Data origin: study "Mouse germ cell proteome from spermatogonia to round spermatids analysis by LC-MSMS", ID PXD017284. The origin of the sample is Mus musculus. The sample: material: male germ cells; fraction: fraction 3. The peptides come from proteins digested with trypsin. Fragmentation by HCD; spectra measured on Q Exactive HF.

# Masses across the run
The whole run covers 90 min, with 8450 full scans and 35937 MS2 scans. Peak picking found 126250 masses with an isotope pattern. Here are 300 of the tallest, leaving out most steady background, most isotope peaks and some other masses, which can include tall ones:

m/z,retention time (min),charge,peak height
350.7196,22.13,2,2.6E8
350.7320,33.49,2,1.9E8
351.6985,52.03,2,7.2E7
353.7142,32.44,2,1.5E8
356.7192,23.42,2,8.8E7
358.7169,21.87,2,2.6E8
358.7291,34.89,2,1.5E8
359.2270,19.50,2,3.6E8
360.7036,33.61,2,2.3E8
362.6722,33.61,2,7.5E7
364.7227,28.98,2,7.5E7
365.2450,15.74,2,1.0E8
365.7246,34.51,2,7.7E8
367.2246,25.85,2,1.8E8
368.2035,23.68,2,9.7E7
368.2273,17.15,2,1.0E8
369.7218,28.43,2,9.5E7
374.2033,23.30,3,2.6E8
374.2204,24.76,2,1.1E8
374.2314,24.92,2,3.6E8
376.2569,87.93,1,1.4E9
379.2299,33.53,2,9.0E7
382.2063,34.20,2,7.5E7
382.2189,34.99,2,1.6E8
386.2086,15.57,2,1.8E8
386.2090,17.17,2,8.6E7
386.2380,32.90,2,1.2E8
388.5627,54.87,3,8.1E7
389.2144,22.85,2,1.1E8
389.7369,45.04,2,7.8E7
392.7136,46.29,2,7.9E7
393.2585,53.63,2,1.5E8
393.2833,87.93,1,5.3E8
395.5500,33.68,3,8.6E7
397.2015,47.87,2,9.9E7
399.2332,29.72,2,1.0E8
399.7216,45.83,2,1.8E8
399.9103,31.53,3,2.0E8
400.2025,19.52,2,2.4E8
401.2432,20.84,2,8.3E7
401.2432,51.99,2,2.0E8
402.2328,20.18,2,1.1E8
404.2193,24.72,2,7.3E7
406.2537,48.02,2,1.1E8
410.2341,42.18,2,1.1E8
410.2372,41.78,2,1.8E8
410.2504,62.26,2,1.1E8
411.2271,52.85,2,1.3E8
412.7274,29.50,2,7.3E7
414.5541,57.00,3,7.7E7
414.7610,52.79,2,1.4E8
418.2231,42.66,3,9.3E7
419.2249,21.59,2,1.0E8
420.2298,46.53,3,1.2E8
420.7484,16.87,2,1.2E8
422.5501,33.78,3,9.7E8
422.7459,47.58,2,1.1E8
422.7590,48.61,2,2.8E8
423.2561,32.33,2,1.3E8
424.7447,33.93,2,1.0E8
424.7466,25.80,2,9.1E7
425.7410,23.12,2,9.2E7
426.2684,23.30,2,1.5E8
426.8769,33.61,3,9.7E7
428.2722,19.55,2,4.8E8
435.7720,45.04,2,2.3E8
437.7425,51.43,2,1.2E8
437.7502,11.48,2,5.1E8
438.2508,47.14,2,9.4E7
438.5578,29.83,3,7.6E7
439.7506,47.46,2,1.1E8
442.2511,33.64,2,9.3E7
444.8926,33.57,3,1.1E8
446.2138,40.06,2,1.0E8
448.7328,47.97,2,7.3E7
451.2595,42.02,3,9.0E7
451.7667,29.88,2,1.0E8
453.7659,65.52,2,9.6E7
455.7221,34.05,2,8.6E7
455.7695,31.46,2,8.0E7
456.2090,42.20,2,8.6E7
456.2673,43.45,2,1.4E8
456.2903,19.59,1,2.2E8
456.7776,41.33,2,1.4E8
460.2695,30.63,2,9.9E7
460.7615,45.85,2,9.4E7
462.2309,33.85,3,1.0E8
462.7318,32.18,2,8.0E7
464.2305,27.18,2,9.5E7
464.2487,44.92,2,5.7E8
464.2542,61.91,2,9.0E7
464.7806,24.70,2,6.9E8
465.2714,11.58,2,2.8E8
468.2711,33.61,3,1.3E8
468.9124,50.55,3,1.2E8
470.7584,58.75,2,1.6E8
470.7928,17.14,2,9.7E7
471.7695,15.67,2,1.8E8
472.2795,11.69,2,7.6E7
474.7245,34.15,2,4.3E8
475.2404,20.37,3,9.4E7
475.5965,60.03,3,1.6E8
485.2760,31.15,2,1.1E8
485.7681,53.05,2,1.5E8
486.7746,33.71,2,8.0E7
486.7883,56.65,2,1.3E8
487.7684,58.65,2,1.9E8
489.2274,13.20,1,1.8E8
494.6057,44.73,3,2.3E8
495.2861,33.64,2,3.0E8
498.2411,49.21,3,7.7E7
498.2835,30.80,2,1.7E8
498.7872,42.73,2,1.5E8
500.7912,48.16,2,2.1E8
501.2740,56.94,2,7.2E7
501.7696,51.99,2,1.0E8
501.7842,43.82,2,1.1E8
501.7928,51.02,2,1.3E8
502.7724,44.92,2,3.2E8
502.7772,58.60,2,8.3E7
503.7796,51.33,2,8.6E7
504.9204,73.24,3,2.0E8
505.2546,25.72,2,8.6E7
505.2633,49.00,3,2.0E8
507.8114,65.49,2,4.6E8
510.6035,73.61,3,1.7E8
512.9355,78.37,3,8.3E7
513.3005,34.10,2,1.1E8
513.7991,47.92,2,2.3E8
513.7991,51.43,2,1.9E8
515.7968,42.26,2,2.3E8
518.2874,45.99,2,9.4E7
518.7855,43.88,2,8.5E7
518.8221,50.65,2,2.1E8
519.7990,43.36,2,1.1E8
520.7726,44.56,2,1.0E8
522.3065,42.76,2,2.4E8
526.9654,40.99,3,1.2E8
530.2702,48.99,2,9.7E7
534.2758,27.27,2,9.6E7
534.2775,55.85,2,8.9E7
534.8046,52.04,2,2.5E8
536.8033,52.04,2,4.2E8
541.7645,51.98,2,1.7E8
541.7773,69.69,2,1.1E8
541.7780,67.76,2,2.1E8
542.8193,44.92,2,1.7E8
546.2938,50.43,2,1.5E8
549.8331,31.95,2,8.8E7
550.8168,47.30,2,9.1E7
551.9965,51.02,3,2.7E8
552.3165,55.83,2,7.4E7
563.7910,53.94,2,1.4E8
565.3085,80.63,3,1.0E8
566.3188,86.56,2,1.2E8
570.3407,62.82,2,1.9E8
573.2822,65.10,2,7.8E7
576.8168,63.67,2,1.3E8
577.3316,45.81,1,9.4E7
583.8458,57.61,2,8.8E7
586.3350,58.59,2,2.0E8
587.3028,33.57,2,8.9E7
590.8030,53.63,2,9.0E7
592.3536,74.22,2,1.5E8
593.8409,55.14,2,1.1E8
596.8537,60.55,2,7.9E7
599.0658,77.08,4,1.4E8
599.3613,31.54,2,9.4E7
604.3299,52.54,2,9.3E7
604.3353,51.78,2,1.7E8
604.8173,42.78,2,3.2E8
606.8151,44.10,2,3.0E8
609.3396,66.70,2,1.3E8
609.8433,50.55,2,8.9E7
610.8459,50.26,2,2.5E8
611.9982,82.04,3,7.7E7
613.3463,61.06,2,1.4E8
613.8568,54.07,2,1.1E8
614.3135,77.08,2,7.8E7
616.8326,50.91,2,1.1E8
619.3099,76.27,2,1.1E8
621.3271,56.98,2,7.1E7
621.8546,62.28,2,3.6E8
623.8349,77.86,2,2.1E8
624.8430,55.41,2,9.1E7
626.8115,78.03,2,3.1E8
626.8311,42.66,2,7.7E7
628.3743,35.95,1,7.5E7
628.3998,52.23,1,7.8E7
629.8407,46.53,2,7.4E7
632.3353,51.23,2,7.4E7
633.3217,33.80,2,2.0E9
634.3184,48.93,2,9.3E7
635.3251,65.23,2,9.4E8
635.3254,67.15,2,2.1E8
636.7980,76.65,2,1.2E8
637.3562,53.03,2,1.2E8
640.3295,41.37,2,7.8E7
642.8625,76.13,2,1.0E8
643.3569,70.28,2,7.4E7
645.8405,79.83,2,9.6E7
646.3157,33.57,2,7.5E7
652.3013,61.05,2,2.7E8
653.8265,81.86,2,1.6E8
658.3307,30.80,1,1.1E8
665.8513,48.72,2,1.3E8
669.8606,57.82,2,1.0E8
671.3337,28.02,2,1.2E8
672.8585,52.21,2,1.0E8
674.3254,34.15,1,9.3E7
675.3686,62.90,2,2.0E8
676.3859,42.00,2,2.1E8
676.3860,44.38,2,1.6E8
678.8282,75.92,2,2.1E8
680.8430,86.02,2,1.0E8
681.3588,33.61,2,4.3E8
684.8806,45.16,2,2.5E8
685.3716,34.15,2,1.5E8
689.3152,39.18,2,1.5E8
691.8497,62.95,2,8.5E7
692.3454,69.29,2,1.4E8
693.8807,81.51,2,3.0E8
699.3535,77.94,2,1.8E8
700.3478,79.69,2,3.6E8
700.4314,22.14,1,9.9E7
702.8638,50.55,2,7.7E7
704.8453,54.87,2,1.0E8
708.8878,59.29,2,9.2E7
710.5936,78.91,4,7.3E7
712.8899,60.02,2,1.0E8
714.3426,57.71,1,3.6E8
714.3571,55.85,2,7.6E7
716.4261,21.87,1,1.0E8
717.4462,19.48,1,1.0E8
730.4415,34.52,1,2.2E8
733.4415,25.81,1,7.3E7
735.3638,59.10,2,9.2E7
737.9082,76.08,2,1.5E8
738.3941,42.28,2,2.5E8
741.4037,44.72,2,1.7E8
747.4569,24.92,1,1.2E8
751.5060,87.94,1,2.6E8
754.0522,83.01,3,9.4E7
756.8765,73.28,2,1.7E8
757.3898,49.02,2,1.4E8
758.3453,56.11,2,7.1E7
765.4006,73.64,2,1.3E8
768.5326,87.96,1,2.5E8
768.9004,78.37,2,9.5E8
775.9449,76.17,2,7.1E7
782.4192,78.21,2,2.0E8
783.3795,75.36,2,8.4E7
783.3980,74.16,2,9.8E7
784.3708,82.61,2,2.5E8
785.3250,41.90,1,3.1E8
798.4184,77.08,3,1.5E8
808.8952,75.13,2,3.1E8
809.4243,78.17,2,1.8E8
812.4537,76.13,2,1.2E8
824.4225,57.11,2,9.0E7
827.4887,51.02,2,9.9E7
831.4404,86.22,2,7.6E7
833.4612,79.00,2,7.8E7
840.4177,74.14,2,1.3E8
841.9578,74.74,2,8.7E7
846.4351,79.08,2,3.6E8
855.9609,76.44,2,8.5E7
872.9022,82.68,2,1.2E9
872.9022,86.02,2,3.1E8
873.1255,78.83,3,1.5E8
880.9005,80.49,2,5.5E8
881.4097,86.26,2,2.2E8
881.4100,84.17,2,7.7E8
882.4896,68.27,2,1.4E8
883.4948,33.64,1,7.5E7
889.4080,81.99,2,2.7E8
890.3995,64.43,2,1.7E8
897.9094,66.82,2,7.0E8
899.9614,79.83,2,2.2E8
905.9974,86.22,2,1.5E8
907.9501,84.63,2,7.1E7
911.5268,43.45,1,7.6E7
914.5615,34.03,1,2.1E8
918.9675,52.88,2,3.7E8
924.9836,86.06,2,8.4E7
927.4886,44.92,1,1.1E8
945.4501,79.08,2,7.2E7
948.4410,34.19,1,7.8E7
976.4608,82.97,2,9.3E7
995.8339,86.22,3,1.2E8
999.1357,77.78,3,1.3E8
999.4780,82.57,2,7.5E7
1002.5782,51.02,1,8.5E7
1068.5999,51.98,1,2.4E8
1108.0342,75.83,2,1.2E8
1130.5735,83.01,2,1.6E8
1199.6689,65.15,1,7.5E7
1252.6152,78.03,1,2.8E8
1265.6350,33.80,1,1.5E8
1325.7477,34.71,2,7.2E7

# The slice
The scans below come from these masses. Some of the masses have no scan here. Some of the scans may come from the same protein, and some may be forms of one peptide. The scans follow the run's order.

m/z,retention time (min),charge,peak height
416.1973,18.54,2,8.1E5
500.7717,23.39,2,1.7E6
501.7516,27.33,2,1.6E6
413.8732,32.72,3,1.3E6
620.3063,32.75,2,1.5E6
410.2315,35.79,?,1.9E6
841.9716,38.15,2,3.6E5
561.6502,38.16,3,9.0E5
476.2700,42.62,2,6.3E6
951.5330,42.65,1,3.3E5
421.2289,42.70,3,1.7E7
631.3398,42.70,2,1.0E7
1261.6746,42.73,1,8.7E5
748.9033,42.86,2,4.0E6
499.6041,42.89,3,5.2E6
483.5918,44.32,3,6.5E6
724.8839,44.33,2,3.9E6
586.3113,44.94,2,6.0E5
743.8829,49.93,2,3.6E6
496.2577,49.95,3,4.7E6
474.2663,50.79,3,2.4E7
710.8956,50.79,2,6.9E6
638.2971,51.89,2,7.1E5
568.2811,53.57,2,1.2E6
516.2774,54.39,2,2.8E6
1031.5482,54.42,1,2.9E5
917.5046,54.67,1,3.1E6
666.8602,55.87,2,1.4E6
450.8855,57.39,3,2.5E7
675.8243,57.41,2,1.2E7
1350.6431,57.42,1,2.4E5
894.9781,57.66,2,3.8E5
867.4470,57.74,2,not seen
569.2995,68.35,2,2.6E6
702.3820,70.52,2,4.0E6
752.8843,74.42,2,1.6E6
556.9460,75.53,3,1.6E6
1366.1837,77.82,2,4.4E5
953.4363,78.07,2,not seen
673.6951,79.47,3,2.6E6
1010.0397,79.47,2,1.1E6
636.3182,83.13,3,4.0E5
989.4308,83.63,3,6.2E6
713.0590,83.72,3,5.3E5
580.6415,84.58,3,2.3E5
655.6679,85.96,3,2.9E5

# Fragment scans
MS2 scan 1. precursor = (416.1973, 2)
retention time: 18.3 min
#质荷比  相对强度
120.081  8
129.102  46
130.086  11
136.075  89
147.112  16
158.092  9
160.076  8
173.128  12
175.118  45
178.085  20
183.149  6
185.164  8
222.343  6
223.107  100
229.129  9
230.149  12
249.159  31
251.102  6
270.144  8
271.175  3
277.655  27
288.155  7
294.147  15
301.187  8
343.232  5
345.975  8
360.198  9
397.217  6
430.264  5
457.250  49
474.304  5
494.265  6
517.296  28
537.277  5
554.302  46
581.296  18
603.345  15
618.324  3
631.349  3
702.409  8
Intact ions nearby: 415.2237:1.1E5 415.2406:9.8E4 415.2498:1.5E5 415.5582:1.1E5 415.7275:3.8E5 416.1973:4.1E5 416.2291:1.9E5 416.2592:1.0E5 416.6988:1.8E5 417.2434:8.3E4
Peak labels: 147.112 -> y1, 294.147 -> y2, 494.265 -> y4, 581.296 -> y5, 251.102 -> b2, 129.102 -> y1-H2O, 130.086 -> y1-NH3, 230.149 -> y2-CH4SO, 343.232 -> y3-CH4SO, 430.264 -> y4-CH4SO, 517.296 -> y5-CH4SO, 223.107 -> a2, 270.144 -> internal SSL-H2O, 288.155 -> internal SSL, 136.075 -> Y immonium
Ranking:
1. SYSSLM(+15.99)K 98%
Source protein: Coiled-coil domain-containing protein 25 (Ccdc25, Q78PG9)

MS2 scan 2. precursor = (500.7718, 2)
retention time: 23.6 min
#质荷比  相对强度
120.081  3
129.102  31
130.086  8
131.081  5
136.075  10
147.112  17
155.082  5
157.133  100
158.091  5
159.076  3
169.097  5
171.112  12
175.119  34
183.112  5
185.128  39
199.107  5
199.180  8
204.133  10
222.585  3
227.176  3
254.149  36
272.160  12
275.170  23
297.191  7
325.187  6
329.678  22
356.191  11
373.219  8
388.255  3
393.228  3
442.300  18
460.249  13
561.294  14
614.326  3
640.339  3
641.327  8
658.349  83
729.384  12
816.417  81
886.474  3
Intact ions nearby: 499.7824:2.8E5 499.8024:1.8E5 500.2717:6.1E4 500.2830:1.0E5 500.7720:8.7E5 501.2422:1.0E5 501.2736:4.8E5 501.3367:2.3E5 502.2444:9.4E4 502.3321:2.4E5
Peak labels: 175.119 -> y1, 373.219 -> y3, 460.249 -> y4, 561.294 -> y5, 658.349 -> y6, 329.678 -> y6++, 729.384 -> y7, 816.417 -> y8, 185.128 -> b2, 272.160 -> b3, 158.091 -> y1-NH3, 356.191 -> y3-NH3, 640.339 -> y6-H2O, 641.327 -> y6-NH3, 254.149 -> b3-H2O, 325.187 -> b4-H2O, 157.133 -> a2, 131.081 -> internal SA-CO, 159.076 -> internal SA, 169.097 -> internal AP, 171.112 -> internal PT-CO, 199.107 -> internal PT
Ranking:
1. AISAPTSPTR 99%
Source protein: Mitochondrial dynamics protein MID51 (Mief1, Q8BGV8)

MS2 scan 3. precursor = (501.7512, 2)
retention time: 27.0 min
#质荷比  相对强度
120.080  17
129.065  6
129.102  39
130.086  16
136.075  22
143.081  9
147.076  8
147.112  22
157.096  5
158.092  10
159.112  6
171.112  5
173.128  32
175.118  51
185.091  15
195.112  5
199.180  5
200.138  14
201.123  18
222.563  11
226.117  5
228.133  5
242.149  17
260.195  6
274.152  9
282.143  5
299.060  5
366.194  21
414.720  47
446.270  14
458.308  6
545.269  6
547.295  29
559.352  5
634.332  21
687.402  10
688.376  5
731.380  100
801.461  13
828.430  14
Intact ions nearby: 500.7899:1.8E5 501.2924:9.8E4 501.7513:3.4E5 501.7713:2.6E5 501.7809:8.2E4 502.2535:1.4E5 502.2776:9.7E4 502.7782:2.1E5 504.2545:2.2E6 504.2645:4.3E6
Peak labels: 175.118 -> y1, 547.295 -> y4, 274.152 -> y4++, 634.332 -> y5, 731.380 -> y6, 366.194 -> y6++, 828.430 -> y7, 414.720 -> y7++, 158.092 -> y1-NH3, 147.076 -> a2, 157.096 -> internal SP-CO, 185.091 -> internal SP, 195.112 -> internal PP, 226.117 -> internal PQ, 282.143 -> internal SPP, 120.080 -> F immonium
Ranking:
1. SSPPSPQFR 99%
Source protein: Arginyl-tRNA--protein transferase 1 (Ate1, Q9Z2A5)

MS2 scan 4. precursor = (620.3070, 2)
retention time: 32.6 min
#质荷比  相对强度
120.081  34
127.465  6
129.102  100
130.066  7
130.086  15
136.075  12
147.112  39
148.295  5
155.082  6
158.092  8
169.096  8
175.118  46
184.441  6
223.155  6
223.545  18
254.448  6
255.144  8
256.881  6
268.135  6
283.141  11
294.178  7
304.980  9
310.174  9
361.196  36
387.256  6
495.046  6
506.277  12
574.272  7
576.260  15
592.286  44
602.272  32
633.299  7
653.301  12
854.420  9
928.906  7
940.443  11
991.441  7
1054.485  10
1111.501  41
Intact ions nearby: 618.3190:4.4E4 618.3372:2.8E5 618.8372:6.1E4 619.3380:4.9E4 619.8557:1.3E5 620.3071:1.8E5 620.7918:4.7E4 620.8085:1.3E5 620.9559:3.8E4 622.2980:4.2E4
Peak labels: 175.118 -> y1, 361.196 -> y2, 653.301 -> y4, 940.443 -> y7, 1054.485 -> y8, 1111.501 -> y9, 158.092 -> y1-NH3, 169.096 -> b2-NH3, 283.141 -> b3-NH3, 136.075 -> Y immonium
Ranking:
1. KGNSTVYEWR 99%
Source protein: CDK5 regulatory subunit-associated protein 3 (Cdk5rap3, Q99LM2)

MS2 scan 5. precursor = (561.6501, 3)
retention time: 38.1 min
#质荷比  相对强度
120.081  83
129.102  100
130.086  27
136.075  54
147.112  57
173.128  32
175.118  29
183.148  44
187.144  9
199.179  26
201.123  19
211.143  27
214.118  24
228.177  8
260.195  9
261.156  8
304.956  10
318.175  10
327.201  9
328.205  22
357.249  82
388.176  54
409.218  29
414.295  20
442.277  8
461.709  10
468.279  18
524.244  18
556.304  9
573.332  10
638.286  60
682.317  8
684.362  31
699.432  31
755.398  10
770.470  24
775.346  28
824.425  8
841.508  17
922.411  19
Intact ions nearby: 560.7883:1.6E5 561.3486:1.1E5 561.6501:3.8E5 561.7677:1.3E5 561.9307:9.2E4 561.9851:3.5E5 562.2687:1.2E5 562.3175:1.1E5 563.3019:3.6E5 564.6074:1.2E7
Peak labels: 147.112 -> y1, 260.195 -> y2, 357.249 -> y3, 699.432 -> y6, 770.470 -> y7, 841.508 -> y8, 556.304 -> b6, 684.362 -> b7, 755.398 -> b8, 129.102 -> y1-H2O, 130.086 -> y1-NH3, 468.279 -> y4-NH3, 824.425 -> b9-H2O
Ranking:
1. KLAEGGQASAATLQPLK 99%
Source protein: Ribonuclease P protein subunit p38 (Rpp38, Q80UU2)
Looks chimeric with: LSFHNDSFR, 2+, precursor 561.77. Ions: 175.118 -> y1, 201.123 -> b2, 409.218 -> y3, 524.244 -> y4, 638.286 -> y5, 775.346 -> y6, 922.411 -> y7

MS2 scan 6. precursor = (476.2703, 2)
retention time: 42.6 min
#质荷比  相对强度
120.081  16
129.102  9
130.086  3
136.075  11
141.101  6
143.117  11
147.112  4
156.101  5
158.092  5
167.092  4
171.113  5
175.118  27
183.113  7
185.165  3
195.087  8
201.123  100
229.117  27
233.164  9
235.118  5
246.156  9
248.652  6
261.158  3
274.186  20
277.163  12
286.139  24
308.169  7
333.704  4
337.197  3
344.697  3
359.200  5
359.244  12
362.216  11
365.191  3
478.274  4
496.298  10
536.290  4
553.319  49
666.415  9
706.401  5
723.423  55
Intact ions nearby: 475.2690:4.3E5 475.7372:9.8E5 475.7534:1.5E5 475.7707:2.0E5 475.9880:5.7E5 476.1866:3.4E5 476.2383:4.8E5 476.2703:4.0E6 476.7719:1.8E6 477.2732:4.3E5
Peak labels: 175.118 -> y1, 246.156 -> y2, 496.298 -> y4, 248.652 -> y4++, 553.319 -> y5, 277.163 -> y5++, 333.704 -> y6++, 723.423 -> y7, 362.216 -> y7++, 229.117 -> b2, 286.139 -> b3, 158.092 -> y1-NH3, 536.290 -> y5-NH3, 201.123 -> a2, 143.117 -> internal LG-CO, 167.092 -> internal GH-CO, 171.113 -> internal LG, 195.087 -> internal GH, 308.169 -> internal LGH, 365.191 -> internal GLGH
Ranking:
1. DLGLGHLAR 99%
Source protein: RRP12-like protein (Rrp12, Q6P5B0)

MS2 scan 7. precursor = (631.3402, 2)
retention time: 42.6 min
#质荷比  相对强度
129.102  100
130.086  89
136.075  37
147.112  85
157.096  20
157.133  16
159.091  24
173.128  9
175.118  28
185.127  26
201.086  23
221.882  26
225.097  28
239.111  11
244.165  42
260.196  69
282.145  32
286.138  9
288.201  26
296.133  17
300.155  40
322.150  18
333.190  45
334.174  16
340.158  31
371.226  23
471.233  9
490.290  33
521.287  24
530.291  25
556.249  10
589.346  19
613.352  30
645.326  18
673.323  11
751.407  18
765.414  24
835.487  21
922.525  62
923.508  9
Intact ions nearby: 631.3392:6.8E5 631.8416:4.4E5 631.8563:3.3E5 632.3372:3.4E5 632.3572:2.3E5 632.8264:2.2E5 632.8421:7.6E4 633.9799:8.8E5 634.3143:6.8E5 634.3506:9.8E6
Peak labels: 147.112 -> y1, 260.196 -> y2, 490.290 -> y4, 589.346 -> y5, 835.487 -> y7, 922.525 -> y8, 530.291 -> y9++, 340.158 -> b3, 673.323 -> b6, 129.102 -> y1-H2O, 130.086 -> y1-NH3, 371.226 -> y3-H2O, 521.287 -> y9-H2O++, 322.150 -> b3-H2O, 556.249 -> b5-H2O, 225.097 -> internal HS, 239.111 -> internal TH, 334.174 -> internal SFV, 471.233 -> internal HSFV
Ranking:
1. TTHSFVVTELK 99%
Source protein: Synaptonemal complex protein 1 (Sycp1, Q62209)

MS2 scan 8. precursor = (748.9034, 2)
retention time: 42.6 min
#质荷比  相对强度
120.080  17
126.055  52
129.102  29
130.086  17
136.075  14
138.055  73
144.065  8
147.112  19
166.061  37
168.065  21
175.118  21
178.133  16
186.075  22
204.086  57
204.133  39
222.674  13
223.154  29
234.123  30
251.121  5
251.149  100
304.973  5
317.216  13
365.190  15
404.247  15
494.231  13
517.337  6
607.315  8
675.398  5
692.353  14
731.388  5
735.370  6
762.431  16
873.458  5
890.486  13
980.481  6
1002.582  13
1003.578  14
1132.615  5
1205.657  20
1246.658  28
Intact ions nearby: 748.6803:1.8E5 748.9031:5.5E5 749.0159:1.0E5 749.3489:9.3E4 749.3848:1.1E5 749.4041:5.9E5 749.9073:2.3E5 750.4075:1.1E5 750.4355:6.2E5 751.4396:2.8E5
Peak labels: 147.112 -> y1, 204.133 -> y2, 317.216 -> y3, 404.247 -> y4, 517.337 -> y5, 675.398 -> y7, 762.431 -> y8, 890.486 -> y9, 1003.578 -> y10, 1132.615 -> y11, 1246.658 -> y12, 692.353 -> y13++, 251.149 -> b2, 365.190 -> b3, 494.231 -> b4, 607.315 -> b5, 735.370 -> b6, 980.481 -> b9, 129.102 -> y1-H2O, 130.086 -> y1-NH3, 873.458 -> y9-NH3, 223.154 -> a2
Ranking:
1. LHNELQSGTLSLGK 99%
Source protein: RRP12-like protein (Rrp12, Q6P5B0)

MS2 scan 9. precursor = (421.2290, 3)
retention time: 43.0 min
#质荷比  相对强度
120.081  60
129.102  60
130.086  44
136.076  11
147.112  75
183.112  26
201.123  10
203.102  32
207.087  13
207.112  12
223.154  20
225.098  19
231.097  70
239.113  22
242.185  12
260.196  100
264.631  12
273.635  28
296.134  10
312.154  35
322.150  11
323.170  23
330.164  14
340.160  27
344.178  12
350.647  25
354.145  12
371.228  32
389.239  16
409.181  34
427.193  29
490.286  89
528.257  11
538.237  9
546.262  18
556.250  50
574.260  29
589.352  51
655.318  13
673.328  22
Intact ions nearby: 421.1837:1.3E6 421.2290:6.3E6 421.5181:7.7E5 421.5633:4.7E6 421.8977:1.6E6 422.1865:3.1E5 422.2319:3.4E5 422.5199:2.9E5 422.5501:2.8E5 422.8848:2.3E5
Same neutral mass as scan 7, in a different charge state and at about the same time. Shared peaks include that scan's b3, b6, y1, y2, y4 and y5.
Peak labels: 147.112 -> y1, 260.196 -> y2, 389.239 -> y3, 490.286 -> y4, 589.352 -> y5, 203.102 -> b2, 340.160 -> b3, 427.193 -> b4, 574.260 -> b5, 673.328 -> b6, 129.102 -> y1-H2O, 130.086 -> y1-NH3, 242.185 -> y2-H2O, 371.228 -> y3-H2O, 322.150 -> b3-H2O, 409.181 -> b4-H2O, 556.250 -> b5-H2O, 655.318 -> b6-H2O, 546.262 -> a5, 183.112 -> internal VT-H2O, 201.123 -> internal VT, 207.087 -> internal HS-H2O, 225.098 -> internal HS, 231.097 -> internal TE, 239.113 -> internal TH, 312.154 -> internal VTE-H2O, 330.164 -> internal VTE, 344.178 -> internal TEL, 120.081 -> F immonium
Ranking:
1. TTHSFVVTELK 99%
Source protein: Synaptonemal complex protein 1 (Sycp1, Q62209)

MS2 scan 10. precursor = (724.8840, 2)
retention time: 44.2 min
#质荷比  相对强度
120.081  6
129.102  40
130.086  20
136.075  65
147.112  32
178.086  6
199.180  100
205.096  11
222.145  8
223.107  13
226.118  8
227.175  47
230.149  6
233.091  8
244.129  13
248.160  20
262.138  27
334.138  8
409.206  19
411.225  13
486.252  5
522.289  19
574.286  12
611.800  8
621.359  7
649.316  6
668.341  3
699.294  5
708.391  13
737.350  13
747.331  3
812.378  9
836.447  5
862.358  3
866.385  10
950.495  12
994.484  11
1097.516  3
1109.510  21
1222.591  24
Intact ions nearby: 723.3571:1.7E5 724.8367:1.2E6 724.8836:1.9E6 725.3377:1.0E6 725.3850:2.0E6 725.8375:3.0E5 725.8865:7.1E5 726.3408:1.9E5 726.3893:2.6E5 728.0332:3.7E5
Peak labels: 147.112 -> y1, 248.160 -> y2, 411.225 -> y3, 574.286 -> y4, 737.350 -> y5, 866.385 -> y6, 994.484 -> y7, 1109.510 -> y8, 1222.591 -> y9, 611.800 -> y9++, 668.341 -> y10++, 227.175 -> b2, 129.102 -> y1-H2O, 130.086 -> y1-NH3, 230.149 -> y2-H2O, 199.180 -> a2, 244.129 -> internal DK, 486.252 -> internal IDKE, 136.075 -> Y immonium
Ranking:
1. IIIDKEYYYTK 99%
Source protein: COP9 signalosome complex subunit 6 (Cops6, O88545)

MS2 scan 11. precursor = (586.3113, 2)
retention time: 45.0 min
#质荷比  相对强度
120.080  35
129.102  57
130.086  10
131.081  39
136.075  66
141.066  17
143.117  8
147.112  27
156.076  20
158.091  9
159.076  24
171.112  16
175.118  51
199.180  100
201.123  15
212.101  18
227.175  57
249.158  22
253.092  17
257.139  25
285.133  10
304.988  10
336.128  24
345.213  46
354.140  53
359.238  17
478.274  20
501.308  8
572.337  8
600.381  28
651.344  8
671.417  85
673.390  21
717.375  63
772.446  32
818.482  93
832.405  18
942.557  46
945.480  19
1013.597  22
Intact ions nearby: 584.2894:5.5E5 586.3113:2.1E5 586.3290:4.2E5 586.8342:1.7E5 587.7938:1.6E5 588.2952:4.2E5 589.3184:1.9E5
Peak labels: 175.118 -> y1, 501.308 -> y4, 600.381 -> y5, 671.417 -> y6, 818.482 -> y7, 478.274 -> y8++, 354.140 -> b3, 158.091 -> y1-NH3, 336.128 -> b3-H2O, 120.080 -> F immonium
Ranking:
1. TDHFAVVNLR 99%
Source protein: Fanconi anemia group I protein homolog (Fanci, Q8K368)
Looks chimeric with: LLLDPSSTPTK, 2+, precursor 586.33. Ions: 147.112 -> y1, 227.175 -> b2, 345.213 -> y3, 717.375 -> y7, 832.405 -> y8, 945.480 -> y9

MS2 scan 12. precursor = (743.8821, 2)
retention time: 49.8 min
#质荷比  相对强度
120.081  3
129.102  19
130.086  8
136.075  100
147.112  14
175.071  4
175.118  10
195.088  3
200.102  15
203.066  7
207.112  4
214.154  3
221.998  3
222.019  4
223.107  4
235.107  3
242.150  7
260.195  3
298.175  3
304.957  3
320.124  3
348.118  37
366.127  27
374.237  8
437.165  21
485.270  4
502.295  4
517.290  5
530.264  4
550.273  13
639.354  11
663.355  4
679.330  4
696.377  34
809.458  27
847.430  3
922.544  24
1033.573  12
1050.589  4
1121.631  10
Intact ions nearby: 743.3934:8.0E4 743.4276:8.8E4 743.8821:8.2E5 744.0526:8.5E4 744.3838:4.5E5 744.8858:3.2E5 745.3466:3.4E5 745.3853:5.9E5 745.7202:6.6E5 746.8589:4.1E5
Peak labels: 147.112 -> y1, 260.195 -> y2, 374.237 -> y3, 502.295 -> y4, 639.354 -> y5, 696.377 -> y6, 809.458 -> y7, 922.544 -> y8, 1121.631 -> y10, 203.066 -> b2, 366.127 -> b3, 437.165 -> b4, 129.102 -> y1-H2O, 130.086 -> y1-NH3, 485.270 -> y4-NH3, 1033.573 -> y9-NH3, 517.290 -> y9-NH3++, 348.118 -> b3-H2O, 175.071 -> a2, 195.088 -> internal GH, 200.102 -> internal AQ, 207.112 -> internal YA-CO, 214.154 -> internal QL-CO, 235.107 -> internal YA, 242.150 -> internal QL, 136.075 -> Y immonium
Ranking:
1. DSYAQLLGHQNLK 99%
Source protein: Hyaluronan mediated motility receptor (Hmmr, Q00547)

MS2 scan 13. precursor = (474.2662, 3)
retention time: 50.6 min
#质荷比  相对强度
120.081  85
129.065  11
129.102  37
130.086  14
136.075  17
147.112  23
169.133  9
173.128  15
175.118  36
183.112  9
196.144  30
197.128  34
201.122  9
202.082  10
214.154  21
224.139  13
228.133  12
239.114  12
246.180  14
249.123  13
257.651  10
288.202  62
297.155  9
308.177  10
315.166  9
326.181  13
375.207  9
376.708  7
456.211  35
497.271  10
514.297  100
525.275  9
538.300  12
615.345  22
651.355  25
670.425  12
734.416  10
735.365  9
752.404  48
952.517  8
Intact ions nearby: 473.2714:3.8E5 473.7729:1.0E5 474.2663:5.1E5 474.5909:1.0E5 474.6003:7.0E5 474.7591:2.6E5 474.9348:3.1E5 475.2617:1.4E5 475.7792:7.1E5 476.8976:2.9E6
Peak labels: 175.118 -> y1, 288.202 -> y2, 514.297 -> y4, 257.651 -> y4++, 651.355 -> y5, 326.181 -> y5++, 752.404 -> y6, 376.708 -> y6++, 952.517 -> y8, 497.271 -> y4-NH3, 525.275 -> y9-NH3++, 224.139 -> b2-H2O, 538.300 -> b5-H2O, 214.154 -> a2, 173.128 -> internal SI-CO, 183.112 -> internal SI-H2O, 201.122 -> internal SI, 202.082 -> internal NS, 228.133 -> internal LN, 239.114 -> internal TH, 297.155 -> internal LNS-H2O, 315.166 -> internal LNS
Ranking:
1. QLLNSITHPEIR 99%
Source protein: Dephospho-CoA kinase domain-containing protein (Dcakd, Q8BHC4)

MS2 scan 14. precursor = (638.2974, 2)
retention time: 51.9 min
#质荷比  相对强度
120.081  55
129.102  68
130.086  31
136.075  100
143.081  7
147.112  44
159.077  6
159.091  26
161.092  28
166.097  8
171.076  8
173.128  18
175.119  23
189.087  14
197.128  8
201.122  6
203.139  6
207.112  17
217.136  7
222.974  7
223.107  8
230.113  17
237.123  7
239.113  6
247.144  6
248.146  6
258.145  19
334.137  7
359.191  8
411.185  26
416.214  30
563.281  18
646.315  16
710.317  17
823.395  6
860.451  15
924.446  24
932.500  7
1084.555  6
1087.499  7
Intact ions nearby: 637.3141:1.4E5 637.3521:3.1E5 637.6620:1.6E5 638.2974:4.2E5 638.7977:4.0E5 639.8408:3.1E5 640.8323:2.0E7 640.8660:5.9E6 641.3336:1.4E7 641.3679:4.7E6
Peak labels: 147.112 -> y1, 359.191 -> y3, 416.214 -> y4, 563.281 -> y5, 710.317 -> y6, 823.395 -> y7, 924.446 -> y8, 1087.499 -> y9, 189.087 -> b2, 129.102 -> y1-H2O, 130.086 -> y1-NH3, 646.315 -> y6-CH4SO, 860.451 -> y8-CH4SO, 171.076 -> b2-H2O, 334.137 -> b3-H2O, 161.092 -> a2, 120.081 -> F immonium, 136.075 -> Y immonium
Ranking:
1. TSYTIM(+15.99)FGPDK 99%
Source protein: Calmegin (Clgn, P52194)

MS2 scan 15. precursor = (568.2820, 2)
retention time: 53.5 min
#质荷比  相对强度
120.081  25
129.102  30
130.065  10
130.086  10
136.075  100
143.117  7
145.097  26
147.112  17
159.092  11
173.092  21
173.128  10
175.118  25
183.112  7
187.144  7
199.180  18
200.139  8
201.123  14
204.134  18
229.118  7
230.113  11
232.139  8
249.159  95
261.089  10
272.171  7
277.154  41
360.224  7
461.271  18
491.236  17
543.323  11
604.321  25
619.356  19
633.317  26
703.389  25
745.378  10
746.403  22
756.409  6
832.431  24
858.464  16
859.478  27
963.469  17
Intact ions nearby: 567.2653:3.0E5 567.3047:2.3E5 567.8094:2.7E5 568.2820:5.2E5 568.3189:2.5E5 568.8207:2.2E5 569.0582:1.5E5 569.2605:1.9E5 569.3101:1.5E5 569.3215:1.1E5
Peak labels: 175.118 -> y1, 232.139 -> y2, 491.236 -> y4, 604.321 -> y5, 703.389 -> y6, 832.431 -> y7, 963.469 -> y8, 173.092 -> b2, 145.097 -> a2
Ranking:
1. TAMEVLMQGR 99%
Source protein: Clusterin-associated protein 1 (Cluap1, Q8R3P7)

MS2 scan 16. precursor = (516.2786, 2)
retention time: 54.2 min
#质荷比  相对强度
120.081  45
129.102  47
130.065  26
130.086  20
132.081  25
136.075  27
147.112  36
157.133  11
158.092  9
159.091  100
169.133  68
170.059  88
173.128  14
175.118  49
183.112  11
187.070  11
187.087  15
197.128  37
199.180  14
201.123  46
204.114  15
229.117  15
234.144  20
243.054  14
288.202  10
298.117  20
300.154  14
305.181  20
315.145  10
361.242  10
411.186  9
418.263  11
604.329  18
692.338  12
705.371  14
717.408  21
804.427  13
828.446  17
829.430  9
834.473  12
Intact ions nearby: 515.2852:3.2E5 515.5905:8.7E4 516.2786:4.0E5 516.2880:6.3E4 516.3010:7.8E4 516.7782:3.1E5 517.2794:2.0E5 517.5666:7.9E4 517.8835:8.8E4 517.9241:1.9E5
Peak labels: 147.112 -> y1, 234.144 -> y2, 305.181 -> y3, 418.263 -> y4, 604.329 -> y6, 717.408 -> y7, 315.145 -> b2, 129.102 -> y1-H2O, 130.086 -> y1-NH3, 201.123 -> y4-NH3++, 828.446 -> y8-NH3, 298.117 -> b2-NH3, 300.154 -> internal IGE, 159.091 -> W immonium
Ranking:
1. WQIGEIASK 99%
Source protein: Protein SCAI (Scai, Q8C8N2)

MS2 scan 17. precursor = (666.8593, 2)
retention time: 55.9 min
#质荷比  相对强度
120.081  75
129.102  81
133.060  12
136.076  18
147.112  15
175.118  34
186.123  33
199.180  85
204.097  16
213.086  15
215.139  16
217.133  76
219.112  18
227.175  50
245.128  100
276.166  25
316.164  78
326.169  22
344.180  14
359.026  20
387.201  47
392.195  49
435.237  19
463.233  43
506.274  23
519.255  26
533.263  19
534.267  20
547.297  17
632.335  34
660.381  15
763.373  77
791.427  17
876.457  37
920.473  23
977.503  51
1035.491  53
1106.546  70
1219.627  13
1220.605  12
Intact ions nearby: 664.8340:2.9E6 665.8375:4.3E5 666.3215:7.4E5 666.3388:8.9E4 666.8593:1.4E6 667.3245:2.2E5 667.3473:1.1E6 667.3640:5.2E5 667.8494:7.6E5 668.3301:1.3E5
Peak labels: 175.118 -> y1, 276.166 -> y2, 533.263 -> y4, 632.335 -> y5, 763.373 -> y6, 876.457 -> y7, 977.503 -> y8, 1106.546 -> y9, 1219.627 -> y10, 227.175 -> b2, 387.201 -> y3-H2O, 199.180 -> a2, 326.169 -> internal LET-H2O, 344.180 -> internal LET
Ranking:
1. ILETIMVQETR 99%
Source protein: Retinoblastoma-like protein 1 (Rbl1, Q64701)

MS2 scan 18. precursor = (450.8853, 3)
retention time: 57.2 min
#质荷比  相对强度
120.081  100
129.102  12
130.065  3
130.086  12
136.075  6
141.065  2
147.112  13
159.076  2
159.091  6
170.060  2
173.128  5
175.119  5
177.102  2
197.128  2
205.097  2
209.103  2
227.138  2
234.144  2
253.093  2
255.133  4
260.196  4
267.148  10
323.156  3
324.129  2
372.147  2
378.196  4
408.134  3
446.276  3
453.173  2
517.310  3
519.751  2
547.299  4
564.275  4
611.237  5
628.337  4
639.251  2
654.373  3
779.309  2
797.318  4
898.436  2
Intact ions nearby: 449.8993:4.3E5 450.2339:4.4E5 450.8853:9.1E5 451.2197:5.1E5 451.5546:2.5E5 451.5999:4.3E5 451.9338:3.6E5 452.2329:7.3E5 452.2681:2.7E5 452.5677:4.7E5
Peak labels: 147.112 -> y1, 260.196 -> y2, 446.276 -> y3, 517.310 -> y4, 654.373 -> y5, 898.436 -> y7, 129.102 -> y1-H2O, 130.086 -> y1-NH3, 519.751 -> y9-H2O++, 267.148 -> a2, 141.065 -> internal GT-H2O, 159.076 -> internal GT, 177.102 -> internal FG-CO, 205.097 -> internal FG, 209.103 -> internal HA, 253.093 -> internal DH, 324.129 -> internal DHA, 453.173 -> internal EDHA, 120.081 -> F immonium, 159.091 -> W immonium
Ranking:
1. FFGTEDHAWIK 99%
Source protein: Cytokine-like nuclear factor N-PAC (Glyr1, Q922P9)

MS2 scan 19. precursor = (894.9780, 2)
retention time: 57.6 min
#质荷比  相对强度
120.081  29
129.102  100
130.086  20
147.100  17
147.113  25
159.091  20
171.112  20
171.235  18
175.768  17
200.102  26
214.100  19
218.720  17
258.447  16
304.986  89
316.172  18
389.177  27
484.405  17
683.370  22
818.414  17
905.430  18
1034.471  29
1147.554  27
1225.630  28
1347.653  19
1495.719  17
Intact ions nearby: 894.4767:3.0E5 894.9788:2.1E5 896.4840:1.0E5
Peak labels: 147.113 -> y1, 818.414 -> y7, 905.430 -> y8, 1034.471 -> y9, 1147.554 -> y10, 1347.653 -> y12, 129.102 -> y1-H2O, 130.086 -> y1-NH3, 159.091 -> W immonium
Ranking:
1. KIQASLLESPEATSWK via the M+1 peak 90%
Source protein: Synaptonemal complex protein 1 (Sycp1, Q62209)

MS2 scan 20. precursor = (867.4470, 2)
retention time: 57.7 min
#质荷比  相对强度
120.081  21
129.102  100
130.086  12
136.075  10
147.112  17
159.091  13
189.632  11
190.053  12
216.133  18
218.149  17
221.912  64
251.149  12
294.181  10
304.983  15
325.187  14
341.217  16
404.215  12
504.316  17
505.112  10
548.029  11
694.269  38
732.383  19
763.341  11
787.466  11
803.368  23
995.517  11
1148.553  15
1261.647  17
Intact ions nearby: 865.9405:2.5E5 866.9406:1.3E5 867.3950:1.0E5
Peak labels: no ion series assigned
Ranking: no reliable match

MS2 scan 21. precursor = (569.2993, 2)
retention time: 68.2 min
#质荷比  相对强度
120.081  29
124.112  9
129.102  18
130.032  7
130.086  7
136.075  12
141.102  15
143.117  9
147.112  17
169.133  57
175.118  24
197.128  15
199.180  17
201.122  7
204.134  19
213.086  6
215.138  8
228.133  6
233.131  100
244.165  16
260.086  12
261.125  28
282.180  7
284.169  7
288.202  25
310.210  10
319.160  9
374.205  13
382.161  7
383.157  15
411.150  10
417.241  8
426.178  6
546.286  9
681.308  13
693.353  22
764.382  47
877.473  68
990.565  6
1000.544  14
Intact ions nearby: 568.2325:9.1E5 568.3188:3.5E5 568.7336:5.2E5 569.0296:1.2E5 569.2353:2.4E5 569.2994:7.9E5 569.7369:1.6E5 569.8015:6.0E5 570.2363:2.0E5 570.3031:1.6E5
Peak labels: 175.118 -> y1, 288.202 -> y2, 417.241 -> y3, 546.286 -> y4, 693.353 -> y5, 764.382 -> y6, 877.473 -> y7, 990.565 -> y8, 261.125 -> b2, 374.205 -> b3, 197.128 -> b2-CH4SO, 310.210 -> b3-CH4SO, 233.131 -> a2, 120.081 -> F immonium
Ranking:
1. M(+15.99)ILAFEELR 99%
Source protein: Synaptonemal complex protein 1 (Sycp1, Q62209)

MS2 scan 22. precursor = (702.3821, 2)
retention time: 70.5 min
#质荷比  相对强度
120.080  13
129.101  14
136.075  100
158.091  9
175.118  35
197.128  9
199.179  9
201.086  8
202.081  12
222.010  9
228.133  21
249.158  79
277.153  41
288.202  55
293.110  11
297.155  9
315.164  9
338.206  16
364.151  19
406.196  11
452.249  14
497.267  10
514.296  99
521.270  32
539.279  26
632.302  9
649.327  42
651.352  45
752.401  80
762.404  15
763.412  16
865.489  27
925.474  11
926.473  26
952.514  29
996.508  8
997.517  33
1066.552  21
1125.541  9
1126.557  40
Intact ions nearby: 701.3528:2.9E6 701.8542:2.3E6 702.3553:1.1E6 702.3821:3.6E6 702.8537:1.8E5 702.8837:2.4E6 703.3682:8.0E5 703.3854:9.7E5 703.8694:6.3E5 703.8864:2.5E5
Compared with scan 13, this peptide measures about 17.03 Da lighter. The peaks in common include scan 13's y1, y2, y4, y5, y6 and y8.
Peak labels: 175.118 -> y1, 288.202 -> y2, 514.296 -> y4, 651.352 -> y5, 752.401 -> y6, 865.489 -> y7, 952.514 -> y8, 1066.552 -> y9, 338.206 -> b3, 452.249 -> b4, 539.279 -> b5, 158.091 -> y1-NH3, 497.267 -> y4-NH3, 521.270 -> b5-H2O, 197.128 -> a2, 202.081 -> internal NS, 228.133 -> internal LN, 297.155 -> internal LNS-H2O, 315.164 -> internal LNS
Ranking:
1. (-17.03)-QLLNSITHPEIR 99%
Source protein: Dephospho-CoA kinase domain-containing protein (Dcakd, Q8BHC4)

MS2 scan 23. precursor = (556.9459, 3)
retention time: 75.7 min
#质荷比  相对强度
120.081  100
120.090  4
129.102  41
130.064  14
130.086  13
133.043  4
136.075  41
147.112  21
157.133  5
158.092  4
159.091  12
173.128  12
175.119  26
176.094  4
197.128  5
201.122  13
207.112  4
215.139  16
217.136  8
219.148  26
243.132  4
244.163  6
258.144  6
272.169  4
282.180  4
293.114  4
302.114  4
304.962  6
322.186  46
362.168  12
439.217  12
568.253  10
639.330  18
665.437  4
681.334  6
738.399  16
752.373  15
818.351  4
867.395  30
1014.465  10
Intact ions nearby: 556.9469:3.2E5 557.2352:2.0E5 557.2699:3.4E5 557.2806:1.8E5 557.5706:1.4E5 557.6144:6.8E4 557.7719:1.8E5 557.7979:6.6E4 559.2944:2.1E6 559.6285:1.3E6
Peak labels: 147.112 -> y1, 439.217 -> y3, 639.330 -> y5, 738.399 -> y6, 818.351 -> b6, 129.102 -> y1-H2O, 130.086 -> y1-NH3, 258.144 -> y2-H2O, 136.075 -> Y immonium, 159.091 -> W immonium
Ranking:
1. MKDWQEIVSLYEK 90%
Source protein: CDK5 regulatory subunit-associated protein 3 (Cdk5rap3, Q99LM2)

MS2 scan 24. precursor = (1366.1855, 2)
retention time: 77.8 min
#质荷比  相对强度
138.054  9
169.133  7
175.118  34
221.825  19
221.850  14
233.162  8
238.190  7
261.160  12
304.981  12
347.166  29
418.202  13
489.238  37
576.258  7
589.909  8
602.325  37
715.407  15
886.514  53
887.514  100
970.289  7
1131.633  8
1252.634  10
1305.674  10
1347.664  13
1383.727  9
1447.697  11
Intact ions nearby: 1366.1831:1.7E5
Peak labels: 175.118 -> y1, 347.166 -> y3, 418.202 -> y4, 489.238 -> y5, 602.325 -> y6, 715.407 -> y7, 1131.633 -> y11, 1447.697 -> y14, 261.160 -> b2, 233.162 -> a2
Ranking:
1. FLEAPVSGNQQLSNDGM(+15.99)LVILAAGDR 90%
Source protein: Cytokine-like nuclear factor N-PAC (Glyr1, Q922P9)

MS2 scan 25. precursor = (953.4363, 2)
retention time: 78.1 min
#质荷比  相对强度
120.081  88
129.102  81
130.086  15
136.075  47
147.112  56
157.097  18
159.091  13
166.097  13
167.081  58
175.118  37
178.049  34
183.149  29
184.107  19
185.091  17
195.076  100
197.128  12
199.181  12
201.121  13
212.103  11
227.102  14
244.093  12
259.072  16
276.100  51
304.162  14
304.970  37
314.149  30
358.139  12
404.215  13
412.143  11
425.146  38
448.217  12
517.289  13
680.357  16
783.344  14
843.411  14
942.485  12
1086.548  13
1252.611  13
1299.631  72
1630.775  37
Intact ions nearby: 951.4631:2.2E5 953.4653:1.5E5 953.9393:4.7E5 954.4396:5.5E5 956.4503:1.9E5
Peak labels: 147.112 -> y1, 404.215 -> y3, 517.289 -> y4, 680.357 -> y5, 843.411 -> y6, 942.485 -> y7, 1299.631 -> y10, 1630.775 -> y13, 276.100 -> b2, 129.102 -> y1-H2O, 130.086 -> y1-NH3, 212.103 -> b2-CH4SO, 259.072 -> b2-NH3, 358.139 -> internal PEM, 120.081 -> F immonium, 136.075 -> Y immonium
Ranking:
1. QM(+15.99)PSFPEMVYYIQEK 99%
Source protein: Proteasome adapter and scaffold protein ECM29 (Ecpas, Q6PDI5)

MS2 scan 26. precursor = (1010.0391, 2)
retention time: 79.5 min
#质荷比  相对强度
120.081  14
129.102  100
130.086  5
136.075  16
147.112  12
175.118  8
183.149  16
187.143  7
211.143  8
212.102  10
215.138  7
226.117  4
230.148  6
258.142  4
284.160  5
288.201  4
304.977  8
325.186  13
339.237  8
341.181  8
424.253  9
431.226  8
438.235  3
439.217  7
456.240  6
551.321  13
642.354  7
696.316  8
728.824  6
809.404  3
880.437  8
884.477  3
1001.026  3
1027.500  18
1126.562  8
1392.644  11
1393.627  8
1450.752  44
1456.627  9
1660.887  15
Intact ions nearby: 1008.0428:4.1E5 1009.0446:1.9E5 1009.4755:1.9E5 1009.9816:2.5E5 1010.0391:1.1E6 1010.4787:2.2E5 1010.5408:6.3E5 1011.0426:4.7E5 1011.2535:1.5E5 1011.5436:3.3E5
Peak labels: 147.112 -> y1, 439.217 -> y3, 696.316 -> y5, 809.404 -> y6, 880.437 -> y7, 1027.500 -> y8, 1126.562 -> y9, 1450.752 -> y12, 1660.887 -> y14, 456.240 -> b4, 129.102 -> y1-H2O, 130.086 -> y1-NH3, 258.142 -> y2-H2O, 341.181 -> b3-H2O, 438.235 -> b4-H2O, 551.321 -> b5-H2O, 1001.026 -> p-H2O++, 183.149 -> internal PI-CO, 211.143 -> internal PI, 212.102 -> internal PN, 230.148 -> internal TK, 325.186 -> internal IPN, 339.237 -> internal KPI, 424.253 -> internal PNLV, 642.354 -> internal PNLVFA, 120.081 -> F immonium, 136.075 -> Y immonium
Ranking:
1. ETKPIPNLVFAIEQYEK 99%
Source protein: Fanconi anemia group I protein homolog (Fanci, Q8K368)

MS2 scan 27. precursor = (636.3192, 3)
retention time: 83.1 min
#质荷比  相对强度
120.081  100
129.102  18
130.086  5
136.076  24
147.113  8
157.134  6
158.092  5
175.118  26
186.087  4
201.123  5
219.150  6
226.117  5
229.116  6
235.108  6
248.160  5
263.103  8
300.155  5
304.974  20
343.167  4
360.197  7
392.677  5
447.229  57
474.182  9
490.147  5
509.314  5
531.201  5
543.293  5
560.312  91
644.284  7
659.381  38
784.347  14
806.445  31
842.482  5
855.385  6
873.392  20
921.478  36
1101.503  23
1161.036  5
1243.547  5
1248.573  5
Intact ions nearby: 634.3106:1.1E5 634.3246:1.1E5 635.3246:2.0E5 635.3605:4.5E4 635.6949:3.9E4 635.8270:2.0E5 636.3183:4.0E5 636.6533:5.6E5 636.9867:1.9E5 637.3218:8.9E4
Peak labels: 175.118 -> y1, 360.197 -> y3, 447.229 -> y4, 560.312 -> y5, 659.381 -> y6, 806.445 -> y7, 921.478 -> y8, 474.182 -> b4, 531.201 -> b5, 644.284 -> b6, 873.392 -> b9, 1101.503 -> b11, 1248.573 -> b12, 158.092 -> y1-NH3, 343.167 -> y3-NH3, 543.293 -> y5-NH3, 226.117 -> b2-H2O, 784.347 -> b8-H2O, 392.677 -> b8-H2O++, 855.385 -> b9-H2O, 186.087 -> internal NA, 201.123 -> internal LS, 229.116 -> internal ID, 235.108 -> internal DF-CO, 263.103 -> internal DF, 300.155 -> internal AID, 120.081 -> F immonium
Ranking:
1. KDDN(+0.98)GIGTAIDFVLSNAR 95%
Source protein: Mitochondrial dynamics protein MID51 (Mief1, Q8BGV8)

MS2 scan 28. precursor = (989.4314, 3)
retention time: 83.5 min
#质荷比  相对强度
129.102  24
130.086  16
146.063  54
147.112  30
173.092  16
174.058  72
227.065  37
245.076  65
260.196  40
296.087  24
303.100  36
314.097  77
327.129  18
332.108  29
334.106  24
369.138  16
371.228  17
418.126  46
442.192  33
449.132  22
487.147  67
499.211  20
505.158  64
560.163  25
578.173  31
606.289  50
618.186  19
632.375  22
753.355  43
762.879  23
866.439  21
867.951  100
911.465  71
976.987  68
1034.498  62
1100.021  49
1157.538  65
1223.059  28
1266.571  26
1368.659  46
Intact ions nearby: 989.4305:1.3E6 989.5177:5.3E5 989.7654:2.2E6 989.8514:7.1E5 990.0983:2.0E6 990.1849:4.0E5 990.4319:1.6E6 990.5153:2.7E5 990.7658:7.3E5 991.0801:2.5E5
Peak labels: no ion series assigned
Ranking: no confident match

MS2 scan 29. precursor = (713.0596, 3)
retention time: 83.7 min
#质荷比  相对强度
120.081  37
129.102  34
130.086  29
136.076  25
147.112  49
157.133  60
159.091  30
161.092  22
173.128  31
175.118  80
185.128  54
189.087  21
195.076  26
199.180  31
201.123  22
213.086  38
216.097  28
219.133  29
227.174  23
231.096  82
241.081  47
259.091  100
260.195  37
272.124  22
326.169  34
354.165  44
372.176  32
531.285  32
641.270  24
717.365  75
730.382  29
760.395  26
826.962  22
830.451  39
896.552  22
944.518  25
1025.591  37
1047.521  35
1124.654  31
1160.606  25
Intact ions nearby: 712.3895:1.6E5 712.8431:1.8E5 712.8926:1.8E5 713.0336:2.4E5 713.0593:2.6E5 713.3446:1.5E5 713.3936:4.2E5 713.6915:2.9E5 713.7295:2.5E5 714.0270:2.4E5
Peak labels: 147.112 -> y1, 260.195 -> y2, 896.552 -> y8, 1025.591 -> y9, 1124.654 -> y10, 826.962 -> y15++, 259.091 -> b2, 372.176 -> b3, 129.102 -> y1-H2O, 130.086 -> y1-NH3, 241.081 -> b2-H2O, 354.165 -> b3-H2O, 231.096 -> a2
Ranking:
1. EELLANTELVEHITTALIK 90%
Source protein: Intraflagellar transport protein 172 homolog (Ift172, Q6VH22)

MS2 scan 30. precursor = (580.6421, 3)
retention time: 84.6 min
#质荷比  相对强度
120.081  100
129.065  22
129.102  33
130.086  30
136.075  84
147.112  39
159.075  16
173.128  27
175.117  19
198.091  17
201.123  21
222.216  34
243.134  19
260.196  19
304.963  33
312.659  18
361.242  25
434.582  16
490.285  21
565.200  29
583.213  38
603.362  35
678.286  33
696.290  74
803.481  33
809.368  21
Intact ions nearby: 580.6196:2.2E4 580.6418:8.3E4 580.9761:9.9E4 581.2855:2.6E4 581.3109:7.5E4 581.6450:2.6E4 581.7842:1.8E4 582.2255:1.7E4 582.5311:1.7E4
Peak labels: 147.112 -> y1, 260.196 -> y2, 361.242 -> y3, 490.285 -> y4, 603.362 -> y5, 803.481 -> y7, 583.213 -> b5, 696.290 -> b6, 809.368 -> b7, 129.102 -> y1-H2O, 130.086 -> y1-NH3, 565.200 -> b5-H2O, 678.286 -> b6-H2O, 173.128 -> internal SI-CO, 201.123 -> internal SI, 243.134 -> internal LE
Ranking:
1. N(+0.98)EHNSILQSLLETLK 70%
2. NEHN(+0.98)SILQSLLETLK 25%
The peaks do not settle the modification site.
Source protein: Kinesin light chain 1 (Klc1, O88447)

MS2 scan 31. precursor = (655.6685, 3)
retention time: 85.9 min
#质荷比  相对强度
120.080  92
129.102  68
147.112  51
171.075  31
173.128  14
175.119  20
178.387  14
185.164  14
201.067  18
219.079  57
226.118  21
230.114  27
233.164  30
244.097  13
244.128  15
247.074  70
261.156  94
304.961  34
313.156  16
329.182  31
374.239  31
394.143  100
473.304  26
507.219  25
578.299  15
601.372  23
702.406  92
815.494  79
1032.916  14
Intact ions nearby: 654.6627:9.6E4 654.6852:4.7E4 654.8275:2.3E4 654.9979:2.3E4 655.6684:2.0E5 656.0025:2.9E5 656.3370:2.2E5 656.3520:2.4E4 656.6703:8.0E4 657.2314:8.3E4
Peak labels: 147.112 -> y1, 261.156 -> y2, 374.239 -> y3, 473.304 -> y4, 601.372 -> y5, 702.406 -> y6, 815.494 -> y7, 247.074 -> b2, 394.143 -> b3, 507.219 -> b4, 129.102 -> y1-H2O, 244.128 -> y2-NH3, 219.079 -> a2, 230.114 -> internal TQ, 329.182 -> internal TQV, 120.080 -> F immonium
Ranking:
1. N(+0.98)MFLVGEGDSVITQVLNK 98%
Source protein: PC4 and SFRS1-interacting protein (Psip1, Q99JF8)

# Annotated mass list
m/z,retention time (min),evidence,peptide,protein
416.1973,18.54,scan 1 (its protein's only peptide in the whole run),SYSSLM(+15.99)K,Ccdc25 (rests on one peptide)
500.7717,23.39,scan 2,AISAPTSPTR,Mief1
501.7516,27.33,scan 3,SSPPSPQFR,Ate1
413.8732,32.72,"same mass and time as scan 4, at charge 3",KGNSTVYEWR,Cdk5rap3
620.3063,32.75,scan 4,KGNSTVYEWR,Cdk5rap3
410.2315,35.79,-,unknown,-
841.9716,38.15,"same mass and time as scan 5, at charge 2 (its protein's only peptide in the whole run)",KLAEGGQASAATLQPLK,Rpp38 (rests on one peptide)
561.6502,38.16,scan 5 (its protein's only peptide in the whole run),KLAEGGQASAATLQPLK,Rpp38 (rests on one peptide)
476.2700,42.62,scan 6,DLGLGHLAR,Rrp12
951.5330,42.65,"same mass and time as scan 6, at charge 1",DLGLGHLAR,Rrp12
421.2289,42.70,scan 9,TTHSFVVTELK,Sycp1
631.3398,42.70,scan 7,TTHSFVVTELK,Sycp1
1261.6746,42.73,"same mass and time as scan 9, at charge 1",TTHSFVVTELK,Sycp1
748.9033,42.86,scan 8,LHNELQSGTLSLGK,Rrp12
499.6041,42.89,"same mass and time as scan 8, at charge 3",LHNELQSGTLSLGK,Rrp12
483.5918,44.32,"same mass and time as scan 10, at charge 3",IIIDKEYYYTK,Cops6
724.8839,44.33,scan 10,IIIDKEYYYTK,Cops6
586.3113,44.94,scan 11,TDHFAVVNLR,Fanci
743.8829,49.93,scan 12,DSYAQLLGHQNLK,Hmmr
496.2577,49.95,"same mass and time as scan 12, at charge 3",DSYAQLLGHQNLK,Hmmr
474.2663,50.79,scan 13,QLLNSITHPEIR,Dcakd
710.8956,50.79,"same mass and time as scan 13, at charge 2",QLLNSITHPEIR,Dcakd
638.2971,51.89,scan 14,TSYTIM(+15.99)FGPDK,Clgn
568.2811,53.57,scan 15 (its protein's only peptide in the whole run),TAMEVLMQGR,Cluap1 (rests on one peptide)
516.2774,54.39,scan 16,WQIGEIASK,Scai
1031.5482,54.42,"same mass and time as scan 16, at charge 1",WQIGEIASK,Scai
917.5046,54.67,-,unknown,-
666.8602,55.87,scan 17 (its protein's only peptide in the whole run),ILETIMVQETR,Rbl1 (rests on one peptide)
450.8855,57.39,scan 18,FFGTEDHAWIK,Glyr1
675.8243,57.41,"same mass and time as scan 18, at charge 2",FFGTEDHAWIK,Glyr1
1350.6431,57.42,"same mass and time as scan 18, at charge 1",FFGTEDHAWIK,Glyr1
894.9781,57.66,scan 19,KIQASLLESPEATSWK via the M+1 peak,Sycp1
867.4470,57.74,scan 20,unknown,-
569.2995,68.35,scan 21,M(+15.99)ILAFEELR,Sycp1
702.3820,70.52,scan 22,(-17.03)-QLLNSITHPEIR,Dcakd
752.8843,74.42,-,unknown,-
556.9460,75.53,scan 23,MKDWQEIVSLYEK,Cdk5rap3
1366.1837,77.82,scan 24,FLEAPVSGNQQLSNDGM(+15.99)LVILAAGDR,Glyr1
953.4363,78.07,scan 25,QM(+15.99)PSFPEMVYYIQEK,Ecpas
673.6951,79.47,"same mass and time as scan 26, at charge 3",ETKPIPNLVFAIEQYEK,Fanci
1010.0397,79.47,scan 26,ETKPIPNLVFAIEQYEK,Fanci
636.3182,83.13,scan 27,KDDN(+0.98)GIGTAIDFVLSNAR,Mief1
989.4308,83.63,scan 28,unknown,-
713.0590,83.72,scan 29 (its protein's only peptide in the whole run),EELLANTELVEHITTALIK,Ift172 (rests on one peptide)
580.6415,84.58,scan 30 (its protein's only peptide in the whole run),N(+0.98)EHNSILQSLLETLK (site uncertain),Klc1 (rests on one peptide)
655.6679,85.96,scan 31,N(+0.98)MFLVGEGDSVITQVLNK,Psip1

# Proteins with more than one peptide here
- Scans 2 and 27: 2 peptides of Mitochondrial dynamics protein MID51 (Mief1, Q8BGV8). These scans cover residues 11-28 and 53-62 of its 463 residues.
- Scans 4 and 23: 2 peptides of CDK5 regulatory subunit-associated protein 3 (Cdk5rap3, Q99LM2). These scans cover residues 94-106 and 232-241 of its 503 residues.
- Scans 6 and 8: 2 peptides of RRP12-like protein (Rrp12, Q6P5B0). These scans cover residues 58-71 and 408-416 of its 1295 residues.
- Scans 7, 9, 19 and 21: 3 peptides of Synaptonemal complex protein 1 (Sycp1, Q62209). These scans cover residues 218-226, 368-378 and 812-827 of its 993 residues.
- Scans 11 and 26: 2 peptides of Fanconi anemia group I protein homolog (Fanci, Q8K368). These scans cover residues 1065-1074 and 1245-1261 of its 1330 residues.
- Scans 18 and 24: 2 peptides of Cytokine-like nuclear factor N-PAC (Glyr1, Q922P9). These scans cover residues 46-56 and 375-400 of its 546 residues.